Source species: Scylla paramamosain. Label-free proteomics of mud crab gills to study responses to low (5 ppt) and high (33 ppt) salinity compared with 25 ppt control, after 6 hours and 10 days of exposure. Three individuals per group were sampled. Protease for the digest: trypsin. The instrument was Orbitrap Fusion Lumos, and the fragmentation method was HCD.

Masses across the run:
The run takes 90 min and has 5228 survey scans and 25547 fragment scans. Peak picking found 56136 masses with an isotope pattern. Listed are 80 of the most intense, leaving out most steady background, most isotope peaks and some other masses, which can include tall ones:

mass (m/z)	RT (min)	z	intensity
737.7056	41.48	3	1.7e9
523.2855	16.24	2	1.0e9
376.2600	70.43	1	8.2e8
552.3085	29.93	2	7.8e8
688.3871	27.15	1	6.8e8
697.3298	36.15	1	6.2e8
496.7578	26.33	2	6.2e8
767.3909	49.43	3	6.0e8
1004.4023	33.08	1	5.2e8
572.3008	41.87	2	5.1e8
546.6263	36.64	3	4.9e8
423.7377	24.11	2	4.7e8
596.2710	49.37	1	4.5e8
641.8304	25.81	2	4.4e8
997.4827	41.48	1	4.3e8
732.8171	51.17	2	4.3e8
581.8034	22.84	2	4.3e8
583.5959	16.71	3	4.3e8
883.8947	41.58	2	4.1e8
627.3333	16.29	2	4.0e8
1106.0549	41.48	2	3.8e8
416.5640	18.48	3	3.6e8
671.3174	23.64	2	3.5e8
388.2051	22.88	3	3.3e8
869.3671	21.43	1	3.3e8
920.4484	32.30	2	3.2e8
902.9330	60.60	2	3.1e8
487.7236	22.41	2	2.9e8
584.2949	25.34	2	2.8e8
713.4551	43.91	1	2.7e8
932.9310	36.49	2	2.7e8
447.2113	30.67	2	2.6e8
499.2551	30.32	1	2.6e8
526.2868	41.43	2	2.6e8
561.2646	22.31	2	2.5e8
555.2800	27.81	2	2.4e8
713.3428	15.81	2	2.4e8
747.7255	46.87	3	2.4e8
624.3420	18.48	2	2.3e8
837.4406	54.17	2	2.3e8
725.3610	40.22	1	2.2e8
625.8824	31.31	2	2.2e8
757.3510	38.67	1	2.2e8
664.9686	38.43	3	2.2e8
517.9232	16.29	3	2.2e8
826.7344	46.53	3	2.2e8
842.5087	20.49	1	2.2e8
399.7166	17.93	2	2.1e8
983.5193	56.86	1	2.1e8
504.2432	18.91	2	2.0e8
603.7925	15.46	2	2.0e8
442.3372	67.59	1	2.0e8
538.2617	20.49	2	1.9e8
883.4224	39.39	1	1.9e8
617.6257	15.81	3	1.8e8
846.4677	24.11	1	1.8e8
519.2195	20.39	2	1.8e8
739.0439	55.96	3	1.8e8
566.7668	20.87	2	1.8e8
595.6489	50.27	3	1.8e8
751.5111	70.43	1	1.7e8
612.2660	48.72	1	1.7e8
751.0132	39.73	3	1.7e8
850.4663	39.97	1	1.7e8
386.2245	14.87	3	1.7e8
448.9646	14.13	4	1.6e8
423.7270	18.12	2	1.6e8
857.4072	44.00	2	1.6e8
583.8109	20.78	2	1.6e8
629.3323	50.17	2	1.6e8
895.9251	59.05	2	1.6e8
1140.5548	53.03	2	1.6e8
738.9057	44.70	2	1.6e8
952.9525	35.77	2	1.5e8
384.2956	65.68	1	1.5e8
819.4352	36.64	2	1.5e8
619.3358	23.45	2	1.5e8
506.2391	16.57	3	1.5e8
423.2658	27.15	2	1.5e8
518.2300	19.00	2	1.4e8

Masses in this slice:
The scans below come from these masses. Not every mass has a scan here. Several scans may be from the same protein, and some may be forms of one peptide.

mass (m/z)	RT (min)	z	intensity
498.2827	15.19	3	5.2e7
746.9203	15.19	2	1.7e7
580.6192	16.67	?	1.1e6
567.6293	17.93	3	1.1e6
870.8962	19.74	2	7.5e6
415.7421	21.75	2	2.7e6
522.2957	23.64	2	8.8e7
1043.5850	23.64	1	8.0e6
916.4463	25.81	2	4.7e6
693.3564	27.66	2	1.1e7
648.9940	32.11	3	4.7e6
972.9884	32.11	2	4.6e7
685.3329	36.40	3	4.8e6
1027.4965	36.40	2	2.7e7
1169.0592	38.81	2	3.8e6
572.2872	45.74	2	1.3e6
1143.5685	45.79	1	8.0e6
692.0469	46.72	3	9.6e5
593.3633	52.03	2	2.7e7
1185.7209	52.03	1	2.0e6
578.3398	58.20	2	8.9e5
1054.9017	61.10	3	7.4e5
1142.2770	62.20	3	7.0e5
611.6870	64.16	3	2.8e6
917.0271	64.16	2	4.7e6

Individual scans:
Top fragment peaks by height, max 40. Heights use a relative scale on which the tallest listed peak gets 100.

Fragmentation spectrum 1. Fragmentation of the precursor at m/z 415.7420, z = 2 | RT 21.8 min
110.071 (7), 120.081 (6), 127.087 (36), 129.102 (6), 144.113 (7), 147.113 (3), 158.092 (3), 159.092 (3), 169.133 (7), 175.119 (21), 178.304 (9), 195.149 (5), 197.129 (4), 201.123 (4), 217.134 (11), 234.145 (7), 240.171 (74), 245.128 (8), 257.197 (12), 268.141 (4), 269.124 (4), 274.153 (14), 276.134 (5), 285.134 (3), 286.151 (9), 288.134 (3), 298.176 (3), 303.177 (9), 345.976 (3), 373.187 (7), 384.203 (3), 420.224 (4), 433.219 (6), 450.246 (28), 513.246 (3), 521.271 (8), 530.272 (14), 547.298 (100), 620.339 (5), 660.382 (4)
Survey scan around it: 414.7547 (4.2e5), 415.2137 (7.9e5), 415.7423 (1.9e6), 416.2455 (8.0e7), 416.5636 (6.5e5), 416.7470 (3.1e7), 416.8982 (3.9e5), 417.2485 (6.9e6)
Hits:
1) IPVTWSK - good
Source protein: Basement membrane-specific heparan sulfate proteoglycan core protein (O3P69_003490, A0AAW0UMJ9)
Identified fragments: 129.102: y1-H2O, 147.113: y1, 159.092: immonium W, 234.145: y2, 420.224: y3, 521.271: y4, 620.339: y5

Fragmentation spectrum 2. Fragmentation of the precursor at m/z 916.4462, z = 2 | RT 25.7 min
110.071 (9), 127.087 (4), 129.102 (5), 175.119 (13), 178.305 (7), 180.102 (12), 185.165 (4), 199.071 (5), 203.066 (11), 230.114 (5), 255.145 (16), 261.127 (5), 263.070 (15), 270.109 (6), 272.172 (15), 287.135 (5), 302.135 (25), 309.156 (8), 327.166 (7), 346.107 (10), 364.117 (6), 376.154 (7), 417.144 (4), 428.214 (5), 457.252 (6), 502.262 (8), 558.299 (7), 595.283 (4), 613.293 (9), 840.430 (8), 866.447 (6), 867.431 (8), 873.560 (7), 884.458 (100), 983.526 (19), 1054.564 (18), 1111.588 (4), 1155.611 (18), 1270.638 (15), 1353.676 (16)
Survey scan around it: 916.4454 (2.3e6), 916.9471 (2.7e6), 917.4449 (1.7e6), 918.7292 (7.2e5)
Hits:
1) SDVIM[+15.9949]DTAVPTQTGQPR - firm
Source protein: Basement membrane-specific heparan sulfate proteoglycan core protein (O3P69_003490, A0AAW0UMJ9)
Identified fragments: 175.119: y1, 203.066: b2, 230.114: int. TQ, 255.145: y2-NH3, 261.127: int. IM[+15.9949], 263.070: int. M[+15.9949]D, 272.172: y2, 287.135: int. QTG, 302.135: b3, 309.156: int. PTQ-H2O, 327.166: int. PTQ, 346.107: int. M[+15.9949]DT-H2O, 364.117: int. M[+15.9949]DT, 376.154: int. IM[+15.9949]D, 428.214: int. PTQT, 457.252: y4, 558.299: y5, 613.293: int. PTQTGQ, 866.447: y8-H2O, 867.431: y8-NH3, 884.458: y8, 983.526: y9, 1054.564: y10, 1155.611: y11, 1270.638: y12, 1353.676: y13-CH4SO

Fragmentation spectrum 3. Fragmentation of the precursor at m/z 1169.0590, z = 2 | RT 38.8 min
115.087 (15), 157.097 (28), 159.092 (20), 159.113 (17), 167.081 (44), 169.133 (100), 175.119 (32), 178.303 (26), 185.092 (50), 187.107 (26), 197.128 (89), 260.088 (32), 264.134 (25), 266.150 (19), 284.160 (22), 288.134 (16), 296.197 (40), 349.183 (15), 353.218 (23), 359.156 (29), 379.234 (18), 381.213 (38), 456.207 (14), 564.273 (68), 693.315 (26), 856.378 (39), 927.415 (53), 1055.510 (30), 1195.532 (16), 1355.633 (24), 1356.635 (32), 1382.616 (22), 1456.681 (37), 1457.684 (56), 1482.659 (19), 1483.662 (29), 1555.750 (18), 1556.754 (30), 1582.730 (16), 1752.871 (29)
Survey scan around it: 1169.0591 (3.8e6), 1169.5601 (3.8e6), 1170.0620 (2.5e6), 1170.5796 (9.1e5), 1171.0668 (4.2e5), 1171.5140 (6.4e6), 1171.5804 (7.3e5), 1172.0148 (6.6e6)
Hits: not identified

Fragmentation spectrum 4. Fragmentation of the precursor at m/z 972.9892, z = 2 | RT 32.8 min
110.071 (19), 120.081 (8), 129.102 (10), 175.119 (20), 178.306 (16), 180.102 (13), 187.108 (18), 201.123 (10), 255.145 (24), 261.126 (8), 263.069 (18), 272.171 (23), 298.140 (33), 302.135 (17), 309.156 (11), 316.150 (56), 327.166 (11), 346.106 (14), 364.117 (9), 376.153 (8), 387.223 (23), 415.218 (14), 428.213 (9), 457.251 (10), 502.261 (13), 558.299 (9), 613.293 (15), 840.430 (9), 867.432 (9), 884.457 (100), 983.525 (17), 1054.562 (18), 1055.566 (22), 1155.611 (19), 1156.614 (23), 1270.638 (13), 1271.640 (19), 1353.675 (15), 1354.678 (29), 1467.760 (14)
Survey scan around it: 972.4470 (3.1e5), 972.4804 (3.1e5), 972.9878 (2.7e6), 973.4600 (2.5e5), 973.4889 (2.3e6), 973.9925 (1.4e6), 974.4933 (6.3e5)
Compared with scan 2, this peptide measures about 113.09 Da heavier. Shared peaks include scan 2's y2, y4, y5, y8, y9, y10, y11 and y12. Shifted by that mass: that scan's b2 to 316.150 (b3 here), b3 to 415.218 (b4 here).
Hits:
1) LSDVIM[+15.9949]DTAVPTQTGQPR - firm
Source protein: Basement membrane-specific heparan sulfate proteoglycan core protein (O3P69_003490, A0AAW0UMJ9)
Identified fragments: 175.119: y1, 201.123: b2, 255.145: y2-NH3, 261.126: int. IM[+15.9949], 263.069: int. M[+15.9949]D, 272.171: y2, 298.140: b3-H2O, 302.135: int. SDV, 309.156: int. PTQ-H2O, 316.150: b3, 327.166: int. PTQ, 346.106: int. M[+15.9949]DT-H2O, 364.117: int. M[+15.9949]DT, 376.153: int. IM[+15.9949]D, 387.223: a4, 415.218: b4, 428.213: int. PTQT, 457.251: y4, 558.299: y5, 613.293: int. PTQTGQ, 867.432: y8-NH3, 884.457: y8, 983.525: y9, 1054.562: y10, 1055.566: y10 13C, 1155.611: y11, 1156.614: y11 13C, 1270.638: y12, 1271.640: y12 13C, 1353.675: y13-CH4SO

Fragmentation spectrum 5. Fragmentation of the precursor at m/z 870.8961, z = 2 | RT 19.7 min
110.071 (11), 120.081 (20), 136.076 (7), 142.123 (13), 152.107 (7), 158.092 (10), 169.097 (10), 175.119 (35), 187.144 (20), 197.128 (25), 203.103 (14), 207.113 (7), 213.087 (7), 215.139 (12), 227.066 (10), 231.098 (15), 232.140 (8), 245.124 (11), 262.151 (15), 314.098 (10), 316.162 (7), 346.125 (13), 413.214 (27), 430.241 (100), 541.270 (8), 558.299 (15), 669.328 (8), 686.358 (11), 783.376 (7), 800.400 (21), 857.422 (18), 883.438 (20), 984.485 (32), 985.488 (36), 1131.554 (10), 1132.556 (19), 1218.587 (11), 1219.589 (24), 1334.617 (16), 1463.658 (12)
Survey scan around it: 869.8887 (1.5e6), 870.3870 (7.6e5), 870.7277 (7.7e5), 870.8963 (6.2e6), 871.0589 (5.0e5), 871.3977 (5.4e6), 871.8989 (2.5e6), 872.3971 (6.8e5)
Hits:
1) LTEDSFTM[+15.9949]NQQPASR - firm
Source protein: Basement membrane-specific heparan sulfate proteoglycan core protein (O3P69_003490, A0AAW0UMJ9)
Identified fragments: 120.081: immonium F, 158.092: y1-NH3, 169.097: int. PA, 175.119: y1, 187.144: a2, 197.128: b2-H2O, 203.103: int. TE-CO, 213.087: int. TE-H2O, 215.139: b2, 231.098: int. TE, 245.124: y2-NH3, 262.151: y2, 316.162: y3-NH3, 346.125: int. TED, 413.214: y4-NH3, 430.241: y4, 541.270: y5-NH3, 558.299: y5, 669.328: y6-NH3, 686.358: y6, 783.376: y7-NH3, 800.400: y7, 883.438: y8-CH4SO, 984.485: y9-CH4SO, 985.488: y9-CH4SO 13C, 1131.554: y10-CH4SO, 1218.587: y11-CH4SO

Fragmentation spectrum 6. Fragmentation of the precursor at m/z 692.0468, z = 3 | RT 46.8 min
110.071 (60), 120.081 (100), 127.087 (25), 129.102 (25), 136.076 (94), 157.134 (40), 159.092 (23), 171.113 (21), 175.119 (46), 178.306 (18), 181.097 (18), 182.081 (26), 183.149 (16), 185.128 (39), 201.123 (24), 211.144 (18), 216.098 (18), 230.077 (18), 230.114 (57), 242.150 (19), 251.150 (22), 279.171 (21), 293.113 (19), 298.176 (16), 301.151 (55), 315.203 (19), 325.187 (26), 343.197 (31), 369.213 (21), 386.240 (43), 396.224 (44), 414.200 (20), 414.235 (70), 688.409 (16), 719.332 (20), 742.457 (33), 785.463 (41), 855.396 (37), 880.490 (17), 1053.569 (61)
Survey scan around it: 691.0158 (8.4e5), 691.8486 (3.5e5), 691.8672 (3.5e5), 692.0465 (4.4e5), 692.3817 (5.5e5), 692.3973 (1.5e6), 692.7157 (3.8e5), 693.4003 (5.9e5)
Hits:
1) ITITQYTSLPTVQIQPDR - tentative
Source protein: Basement membrane-specific heparan sulfate proteoglycan core protein (O3P69_003490, A0AAW0UMJ9), if the peptide is right
Identified fragments: 136.076: immonium Y, 175.119: y1, 1053.569: y9

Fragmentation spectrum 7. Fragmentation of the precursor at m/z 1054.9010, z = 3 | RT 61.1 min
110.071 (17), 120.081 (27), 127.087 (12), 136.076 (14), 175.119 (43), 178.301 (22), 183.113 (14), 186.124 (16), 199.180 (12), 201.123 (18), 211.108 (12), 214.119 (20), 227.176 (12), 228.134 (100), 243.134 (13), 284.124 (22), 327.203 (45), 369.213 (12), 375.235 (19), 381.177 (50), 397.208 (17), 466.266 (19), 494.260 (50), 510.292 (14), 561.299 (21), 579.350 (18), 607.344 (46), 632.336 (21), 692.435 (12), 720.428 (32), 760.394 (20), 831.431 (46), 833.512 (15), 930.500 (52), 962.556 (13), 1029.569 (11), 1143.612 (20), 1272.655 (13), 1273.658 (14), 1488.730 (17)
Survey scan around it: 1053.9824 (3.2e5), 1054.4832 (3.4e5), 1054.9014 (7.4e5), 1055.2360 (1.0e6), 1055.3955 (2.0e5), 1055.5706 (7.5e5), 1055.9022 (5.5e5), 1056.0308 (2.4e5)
Hits:
1) INVVTSPPGEIIIIEVSEENVVAQAGETVR - good
Source protein: Basement membrane-specific heparan sulfate proteoglycan core protein (O3P69_003490, A0AAW0UMJ9)
Identified fragments: 175.119: y1, 183.113: int. VT-H2O, 186.124: int. NV-CO, 199.180: int. II-CO, 201.123: int. VT, 211.108: b2-NH3, 214.119: int. NV, 227.176: int. II, 228.134: b2, 243.134: int. EI, 284.124: int. PGE, 327.203: b3, 375.235: y3, 381.177: int. PPGE, 397.208: int. PGEI, 494.260: int. PPGEI, 510.292: b5-NH3, 561.299: y5, 607.344: int. PPGEII, 632.336: y6, 760.394: y7, 831.431: y8, 930.500: y9, 1029.569: y10, 1143.612: y11, 1272.655: y12, 1273.658: y12 13C, 1488.730: y14

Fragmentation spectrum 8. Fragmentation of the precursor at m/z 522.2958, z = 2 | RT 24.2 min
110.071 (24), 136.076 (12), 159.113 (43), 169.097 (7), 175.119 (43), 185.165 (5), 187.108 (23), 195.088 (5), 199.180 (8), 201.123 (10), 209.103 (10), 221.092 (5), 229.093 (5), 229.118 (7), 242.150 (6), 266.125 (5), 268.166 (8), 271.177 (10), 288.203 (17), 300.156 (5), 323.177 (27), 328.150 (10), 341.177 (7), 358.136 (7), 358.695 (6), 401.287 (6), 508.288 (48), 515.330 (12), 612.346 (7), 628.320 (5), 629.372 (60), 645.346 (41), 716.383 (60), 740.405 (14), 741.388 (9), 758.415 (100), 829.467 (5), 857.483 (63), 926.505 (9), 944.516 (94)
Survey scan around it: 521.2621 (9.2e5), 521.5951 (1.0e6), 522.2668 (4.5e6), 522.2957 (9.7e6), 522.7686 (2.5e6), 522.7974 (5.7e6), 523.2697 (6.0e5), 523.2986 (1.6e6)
Hits:
1) VSVENNILR - firm
Source protein: Basement membrane-specific heparan sulfate proteoglycan core protein (O3P69_003490, A0AAW0UMJ9)
Identified fragments: 159.113: a2, 169.097: b2-H2O, 175.119: y1, 187.108: b2, 201.123: int. VE-CO, 229.093: int. NN, 229.118: int. VE, 268.166: b3-H2O, 271.177: y2-NH3, 288.203: y2, 358.136: int. ENN, 401.287: y3, 515.330: y4, 612.346: y5-NH3, 629.372: y5, 740.405: y6-H2O, 741.388: y6-NH3, 758.415: y6, 857.483: y7, 926.505: y8-H2O, 944.516: y8

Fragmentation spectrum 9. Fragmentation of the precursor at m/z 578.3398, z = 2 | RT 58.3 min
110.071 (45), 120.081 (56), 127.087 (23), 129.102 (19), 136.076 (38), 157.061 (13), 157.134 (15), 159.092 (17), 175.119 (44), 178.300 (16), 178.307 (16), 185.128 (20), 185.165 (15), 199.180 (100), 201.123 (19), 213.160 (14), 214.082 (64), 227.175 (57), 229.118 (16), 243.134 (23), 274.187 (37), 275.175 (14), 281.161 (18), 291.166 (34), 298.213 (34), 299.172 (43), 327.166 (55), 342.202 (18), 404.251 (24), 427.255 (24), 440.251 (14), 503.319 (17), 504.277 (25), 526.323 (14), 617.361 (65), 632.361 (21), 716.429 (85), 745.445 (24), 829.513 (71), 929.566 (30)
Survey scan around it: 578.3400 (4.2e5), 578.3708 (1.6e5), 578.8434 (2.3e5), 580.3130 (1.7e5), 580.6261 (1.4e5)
Hits:
1) [+27.9949]-QGLLVITEVR - good
Source protein: Basement membrane-specific heparan sulfate proteoglycan core protein (O3P69_003490, A0AAW0UMJ9)
Identified fragments: 157.061: b1, 175.119: y1, 214.082: b2, 274.187: y2, 299.172: a3, 327.166: b3, 440.251: b4, 504.277: y4, 617.361: y5, 716.429: y6, 829.513: y7

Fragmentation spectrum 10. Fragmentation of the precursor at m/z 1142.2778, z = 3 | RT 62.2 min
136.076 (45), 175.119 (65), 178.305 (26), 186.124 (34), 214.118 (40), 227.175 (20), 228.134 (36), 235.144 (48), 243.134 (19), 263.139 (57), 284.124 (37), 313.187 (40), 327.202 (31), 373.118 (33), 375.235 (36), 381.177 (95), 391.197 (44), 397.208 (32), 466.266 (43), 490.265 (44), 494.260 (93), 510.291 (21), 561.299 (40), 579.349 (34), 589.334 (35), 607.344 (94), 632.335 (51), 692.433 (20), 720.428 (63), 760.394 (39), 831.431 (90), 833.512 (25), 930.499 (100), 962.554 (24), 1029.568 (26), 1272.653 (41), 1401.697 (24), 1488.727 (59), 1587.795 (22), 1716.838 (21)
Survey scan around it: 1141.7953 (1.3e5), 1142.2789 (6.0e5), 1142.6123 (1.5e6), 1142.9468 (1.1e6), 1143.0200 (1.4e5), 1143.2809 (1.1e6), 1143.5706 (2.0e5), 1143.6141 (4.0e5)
Relative to scan 7, this peptide measures about 262.13 Da heavier. Recurring here: scan 7's y5, y6, y7, y8, y9, y10, y12 and y14. Shifted by that mass: that scan's b2 to 490.265 (b4 here), b3 to 589.334 (b5 here).
Hits:
1) VYINVVTSPPGEIIIIEVSEENVVAQAGETVR - firm
Source protein: Basement membrane-specific heparan sulfate proteoglycan core protein (O3P69_003490, A0AAW0UMJ9)
Identified fragments: 136.076: immonium Y, 175.119: y1, 186.124: int. NV-CO, 214.118: int. NV, 227.175: int. II, 228.134: int. IN, 235.144: a2, 243.134: int. EI, 263.139: b2, 284.124: int. PGE, 313.187: int. NVV, 327.202: int. INV, 375.235: y3, 381.177: int. PPGE, 391.197: int. YIN, 397.208: int. PGEI, 490.265: b4, 494.260: int. PPGEI, 510.291: int. PGEII, 561.299: y5, 589.334: b5, 607.344: int. PPGEII, 632.335: y6, 760.394: y7, 831.431: y8, 930.499: y9, 1029.568: y10, 1272.653: y12, 1401.697: y13, 1488.727: y14, 1587.795: y15, 1716.838: y16

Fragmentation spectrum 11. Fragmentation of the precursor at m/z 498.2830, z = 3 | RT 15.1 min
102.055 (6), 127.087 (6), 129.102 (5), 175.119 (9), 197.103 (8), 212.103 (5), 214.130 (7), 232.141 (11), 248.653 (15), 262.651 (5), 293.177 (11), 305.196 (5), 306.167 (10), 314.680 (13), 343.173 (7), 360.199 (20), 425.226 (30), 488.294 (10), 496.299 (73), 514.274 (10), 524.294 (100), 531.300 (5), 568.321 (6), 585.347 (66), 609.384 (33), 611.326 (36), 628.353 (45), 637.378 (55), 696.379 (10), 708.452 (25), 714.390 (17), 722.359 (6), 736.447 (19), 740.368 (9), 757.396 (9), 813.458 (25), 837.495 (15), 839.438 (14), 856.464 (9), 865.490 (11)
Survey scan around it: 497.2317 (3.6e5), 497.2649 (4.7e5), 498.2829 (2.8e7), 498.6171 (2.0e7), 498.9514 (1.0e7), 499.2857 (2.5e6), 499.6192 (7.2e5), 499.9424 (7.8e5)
Hits:
1) GRPNVIVEPK[+43.0058]QGR - good
Source protein: Basement membrane-specific heparan sulfate proteoglycan core protein (O3P69_003490, A0AAW0UMJ9)
Identified fragments: 102.055: immonium E, 175.119: y1, 197.103: b2-NH3, 212.103: int. PN, 214.130: b2, 232.141: y2, 262.651: b5^2, 306.167: y5-NH3^2, 314.680: y5^2, 343.173: y3-NH3, 360.199: y3, 425.226: b4, 496.299: a5, 514.274: y4-NH3, 524.294: b5, 531.300: y4, 609.384: a6, 611.326: y5-NH3, 628.353: y5, 637.378: b6, 708.452: a7, 736.447: b7, 740.368: y6-NH3, 757.396: y6, 837.495: a8, 839.438: y7-NH3, 856.464: y7, 865.490: b8

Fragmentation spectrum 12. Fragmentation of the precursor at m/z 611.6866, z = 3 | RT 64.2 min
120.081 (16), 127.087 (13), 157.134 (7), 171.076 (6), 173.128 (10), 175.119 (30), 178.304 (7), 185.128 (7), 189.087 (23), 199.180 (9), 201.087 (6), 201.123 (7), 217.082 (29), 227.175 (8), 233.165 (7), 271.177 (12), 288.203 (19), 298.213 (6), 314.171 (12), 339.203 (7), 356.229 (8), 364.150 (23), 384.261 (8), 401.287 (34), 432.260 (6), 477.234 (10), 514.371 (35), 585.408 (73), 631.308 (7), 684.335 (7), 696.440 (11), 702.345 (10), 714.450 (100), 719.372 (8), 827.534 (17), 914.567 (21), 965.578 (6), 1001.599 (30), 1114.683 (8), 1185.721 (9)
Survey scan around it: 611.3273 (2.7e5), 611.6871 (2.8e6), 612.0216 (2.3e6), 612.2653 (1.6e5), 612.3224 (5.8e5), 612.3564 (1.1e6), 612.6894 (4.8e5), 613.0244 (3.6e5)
Hits:
1) SEFLK[+43.0058]ALSSIEAILIR - good
Source protein: Basement membrane-specific heparan sulfate proteoglycan core protein (O3P69_003490, A0AAW0UMJ9)
Identified fragments: 120.081: immonium F, 157.134: int. AL-CO, 173.128: int. LS-CO, 175.119: y1, 185.128: int. AL, 189.087: a2, 199.180: int. IL-CO, 201.087: int. EA, 201.123: int. LS, 217.082: b2, 227.175: int. IL, 271.177: y2-NH3, 288.203: y2, 298.213: int. AIL, 314.171: int. IEA, 356.229: int. LK[+43.0058]A, 364.150: b3, 384.261: y3-NH3, 401.287: y3, 432.260: int. FLK[+43.0058], 477.234: b4, 514.371: y4, 585.408: y5, 631.308: b5-NH3, 696.440: y6-H2O, 702.345: b6-NH3, 714.450: y6, 719.372: b6, 827.534: y7, 914.567: y8, 1001.599: y9, 1114.683: y10, 1185.721: y11

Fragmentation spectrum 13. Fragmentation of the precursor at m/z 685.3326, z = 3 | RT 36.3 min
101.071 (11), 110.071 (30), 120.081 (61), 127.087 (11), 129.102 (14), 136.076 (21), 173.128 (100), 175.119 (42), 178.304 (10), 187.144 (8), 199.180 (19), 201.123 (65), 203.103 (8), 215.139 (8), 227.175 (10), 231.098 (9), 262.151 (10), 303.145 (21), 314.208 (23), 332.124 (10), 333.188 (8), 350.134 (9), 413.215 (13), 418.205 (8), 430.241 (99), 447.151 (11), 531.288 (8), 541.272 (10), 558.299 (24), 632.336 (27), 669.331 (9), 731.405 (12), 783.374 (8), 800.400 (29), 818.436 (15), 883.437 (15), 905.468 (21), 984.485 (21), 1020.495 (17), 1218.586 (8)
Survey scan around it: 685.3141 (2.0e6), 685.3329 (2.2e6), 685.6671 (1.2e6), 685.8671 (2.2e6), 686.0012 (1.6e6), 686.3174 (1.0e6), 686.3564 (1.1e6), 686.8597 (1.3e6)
Compared with scan 5, the neutral mass is about 313.20 Da heavier. Recurring here: that scan's y1, y2, y4, y5 and y7.
Hits:
1) TVLLTEDSFTM[+15.9949]NQQPASR - good
Source protein: Basement membrane-specific heparan sulfate proteoglycan core protein (O3P69_003490, A0AAW0UMJ9)
Identified fragments: 101.071: immonium Q, 120.081: immonium F, 173.128: a2, 175.119: y1, 187.144: int. LT-CO, 199.180: int. LL-CO, 201.123: b2, 203.103: int. TE-CO, 215.139: int. LT, 227.175: int. LL, 231.098: int. TE, 262.151: y2, 314.208: b3, 332.124: int. DSF-H2O, 333.188: y3, 350.134: int. DSF, 413.215: y4-NH3, 430.241: y4, 541.272: y5-NH3, 558.299: y5, 669.331: y6-NH3, 783.374: y7-NH3, 800.400: y7, 883.437: y8-CH4SO, 984.485: y9-CH4SO, 1218.586: y11-CH4SO

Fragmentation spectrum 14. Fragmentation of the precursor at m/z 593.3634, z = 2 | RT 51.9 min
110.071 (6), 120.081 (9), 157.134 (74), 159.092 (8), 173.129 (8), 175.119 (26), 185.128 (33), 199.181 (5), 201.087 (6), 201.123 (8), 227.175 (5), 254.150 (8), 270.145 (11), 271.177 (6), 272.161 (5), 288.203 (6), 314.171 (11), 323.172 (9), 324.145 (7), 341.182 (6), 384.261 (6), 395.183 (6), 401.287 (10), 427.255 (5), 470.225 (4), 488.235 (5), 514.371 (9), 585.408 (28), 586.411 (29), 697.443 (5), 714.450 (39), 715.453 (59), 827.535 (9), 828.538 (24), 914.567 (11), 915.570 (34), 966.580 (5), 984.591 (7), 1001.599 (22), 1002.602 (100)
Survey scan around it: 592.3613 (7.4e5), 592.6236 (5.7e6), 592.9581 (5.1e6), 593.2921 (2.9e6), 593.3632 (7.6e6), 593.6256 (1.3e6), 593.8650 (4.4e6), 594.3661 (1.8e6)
Compared with scan 12, the neutral mass is about 647.33 Da lighter. The peaks in common include that scan's y2, y3, y4, y5, y6, y7, y8 and y9.
Hits:
1) ALSSIEAILIR - firm
Source protein: Basement membrane-specific heparan sulfate proteoglycan core protein (O3P69_003490, A0AAW0UMJ9)
Identified fragments: 157.134: a2, 173.129: int. LS-CO, 175.119: y1, 185.128: b2, 199.181: int. IL-CO, 201.087: int. EA, 201.123: int. LS, 227.175: int. IL, 254.150: b3-H2O, 271.177: y2-NH3, 272.161: b3, 288.203: y2, 314.171: int. IEA, 341.182: b4-H2O, 384.261: y3-NH3, 401.287: y3, 427.255: int. IEAI, 514.371: y4, 585.408: y5, 714.450: y6, 827.535: y7, 914.567: y8, 1001.599: y9

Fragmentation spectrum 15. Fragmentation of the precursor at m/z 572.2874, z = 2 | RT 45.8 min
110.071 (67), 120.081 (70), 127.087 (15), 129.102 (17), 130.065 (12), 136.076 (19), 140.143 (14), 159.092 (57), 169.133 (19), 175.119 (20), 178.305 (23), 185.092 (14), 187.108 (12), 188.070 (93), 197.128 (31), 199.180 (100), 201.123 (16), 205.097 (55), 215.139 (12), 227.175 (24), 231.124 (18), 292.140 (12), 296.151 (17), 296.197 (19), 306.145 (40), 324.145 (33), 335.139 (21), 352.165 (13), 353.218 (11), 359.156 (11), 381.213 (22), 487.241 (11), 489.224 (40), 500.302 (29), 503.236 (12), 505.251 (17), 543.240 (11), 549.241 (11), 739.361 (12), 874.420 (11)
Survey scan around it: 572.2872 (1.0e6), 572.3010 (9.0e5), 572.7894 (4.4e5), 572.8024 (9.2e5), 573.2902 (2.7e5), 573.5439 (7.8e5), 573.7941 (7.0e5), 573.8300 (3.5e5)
Hits:
1) VSGDPSPVVTW - firm
Source protein: Basement membrane-specific heparan sulfate proteoglycan core protein (O3P69_003490, A0AAW0UMJ9)
Identified fragments: 159.092: immonium W, 187.108: b2, 205.097: y1, 306.145: y2, 359.156: b4, 543.240: b6, 739.361: b8

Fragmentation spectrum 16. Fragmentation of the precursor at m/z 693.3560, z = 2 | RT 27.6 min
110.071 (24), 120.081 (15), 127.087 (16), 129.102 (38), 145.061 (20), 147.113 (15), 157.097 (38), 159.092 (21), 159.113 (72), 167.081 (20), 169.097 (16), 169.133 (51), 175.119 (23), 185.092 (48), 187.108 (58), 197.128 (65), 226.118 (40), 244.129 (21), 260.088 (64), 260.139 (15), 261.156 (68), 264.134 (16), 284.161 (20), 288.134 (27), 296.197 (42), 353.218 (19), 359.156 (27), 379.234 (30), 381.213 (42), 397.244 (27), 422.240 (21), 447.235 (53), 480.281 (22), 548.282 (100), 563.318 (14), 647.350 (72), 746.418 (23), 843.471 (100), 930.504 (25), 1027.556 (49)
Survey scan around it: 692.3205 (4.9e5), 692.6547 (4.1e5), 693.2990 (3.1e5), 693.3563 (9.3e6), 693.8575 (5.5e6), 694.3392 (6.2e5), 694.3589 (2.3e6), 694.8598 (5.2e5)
Relative to scan 15, this peptide measures about 242.14 Da heavier. Recurring here: that scan's b2 and b4. Shifted by that mass: scan 15's y1 to 447.235 (y3 here), y2 to 548.282 (y4 here).
Hits:
1) VSGDPSPVVTWNK - firm
Source protein: Basement membrane-specific heparan sulfate proteoglycan core protein (O3P69_003490, A0AAW0UMJ9)
Identified fragments: 129.102: y1-H2O, 145.061: int. SG, 147.113: y1, 157.097: int. PS-CO, 159.092: immonium W, 159.113: a2, 167.081: int. PS-H2O, 169.097: b2-H2O, 169.133: int. PV-CO, 185.092: int. PS, 187.108: b2, 197.128: int. PV, 226.118: b3-H2O, 244.129: b3, 260.088: int. SGD, 260.139: int. TW-CO, 261.156: y2, 284.161: int. SPV, 288.134: int. TW, 296.197: int. PVV, 359.156: b4, 381.213: int. PSPV, 397.244: int. PVVT, 422.240: y7^2, 447.235: y3, 480.281: int. PSPVV, 548.282: y4, 647.350: y5, 746.418: y6, 843.471: y7, 930.504: y8, 1027.556: y9

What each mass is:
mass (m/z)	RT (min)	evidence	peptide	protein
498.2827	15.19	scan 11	GRPNVIVEPK[+43.0058]QGR	Basement membrane-specific heparan sulfate proteoglycan core protein (A0AAW0UMJ9)
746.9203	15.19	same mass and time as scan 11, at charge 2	GRPNVIVEPK[+43.0058]QGR	Basement membrane-specific heparan sulfate proteoglycan core protein (A0AAW0UMJ9)
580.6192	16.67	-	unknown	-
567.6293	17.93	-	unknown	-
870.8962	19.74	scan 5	LTEDSFTM[+15.9949]NQQPASR	Basement membrane-specific heparan sulfate proteoglycan core protein (A0AAW0UMJ9)
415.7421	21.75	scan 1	IPVTWSK	Basement membrane-specific heparan sulfate proteoglycan core protein (A0AAW0UMJ9)
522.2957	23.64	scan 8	VSVENNILR	Basement membrane-specific heparan sulfate proteoglycan core protein (A0AAW0UMJ9)
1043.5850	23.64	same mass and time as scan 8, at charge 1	VSVENNILR	Basement membrane-specific heparan sulfate proteoglycan core protein (A0AAW0UMJ9)
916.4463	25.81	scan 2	SDVIM[+15.9949]DTAVPTQTGQPR	Basement membrane-specific heparan sulfate proteoglycan core protein (A0AAW0UMJ9)
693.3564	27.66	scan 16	VSGDPSPVVTWNK	Basement membrane-specific heparan sulfate proteoglycan core protein (A0AAW0UMJ9)
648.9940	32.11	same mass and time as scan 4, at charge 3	LSDVIM[+15.9949]DTAVPTQTGQPR	Basement membrane-specific heparan sulfate proteoglycan core protein (A0AAW0UMJ9)
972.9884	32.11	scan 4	LSDVIM[+15.9949]DTAVPTQTGQPR	Basement membrane-specific heparan sulfate proteoglycan core protein (A0AAW0UMJ9)
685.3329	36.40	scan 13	TVLLTEDSFTM[+15.9949]NQQPASR	Basement membrane-specific heparan sulfate proteoglycan core protein (A0AAW0UMJ9)
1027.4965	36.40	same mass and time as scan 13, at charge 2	TVLLTEDSFTM[+15.9949]NQQPASR	Basement membrane-specific heparan sulfate proteoglycan core protein (A0AAW0UMJ9)
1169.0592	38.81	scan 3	unknown	-
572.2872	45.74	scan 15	VSGDPSPVVTW	Basement membrane-specific heparan sulfate proteoglycan core protein (A0AAW0UMJ9)
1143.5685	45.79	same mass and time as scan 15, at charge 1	VSGDPSPVVTW	Basement membrane-specific heparan sulfate proteoglycan core protein (A0AAW0UMJ9)
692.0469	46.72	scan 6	ITITQYTSLPTVQIQPDR (uncertain)	Basement membrane-specific heparan sulfate proteoglycan core protein (A0AAW0UMJ9), if the peptide is right
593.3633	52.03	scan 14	ALSSIEAILIR	Basement membrane-specific heparan sulfate proteoglycan core protein (A0AAW0UMJ9)
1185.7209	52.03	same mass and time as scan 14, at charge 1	ALSSIEAILIR	Basement membrane-specific heparan sulfate proteoglycan core protein (A0AAW0UMJ9)
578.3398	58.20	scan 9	[+27.9949]-QGLLVITEVR	Basement membrane-specific heparan sulfate proteoglycan core protein (A0AAW0UMJ9)
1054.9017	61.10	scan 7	INVVTSPPGEIIIIEVSEENVVAQAGETVR	Basement membrane-specific heparan sulfate proteoglycan core protein (A0AAW0UMJ9)
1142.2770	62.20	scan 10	VYINVVTSPPGEIIIIEVSEENVVAQAGETVR	Basement membrane-specific heparan sulfate proteoglycan core protein (A0AAW0UMJ9)
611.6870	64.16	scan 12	SEFLK[+43.0058]ALSSIEAILIR	Basement membrane-specific heparan sulfate proteoglycan core protein (A0AAW0UMJ9)
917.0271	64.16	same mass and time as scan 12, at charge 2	SEFLK[+43.0058]ALSSIEAILIR	Basement membrane-specific heparan sulfate proteoglycan core protein (A0AAW0UMJ9)

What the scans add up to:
- Scans 1, 2, 4, 5, 7, 8, 9, 10, 11, 12, 13, 14, 15 and 16: 14 peptides of Basement membrane-specific heparan sulfate proteoglycan core protein (O3P69_003490, A0AAW0UMJ9). These scans cover residues 871-904, 916-933, 1049-1055, 1070-1079, 1109-1121, 1193-1224, 1322-1334 and 1343-1351 of its 2735 residues. Scan 6 may belong here too.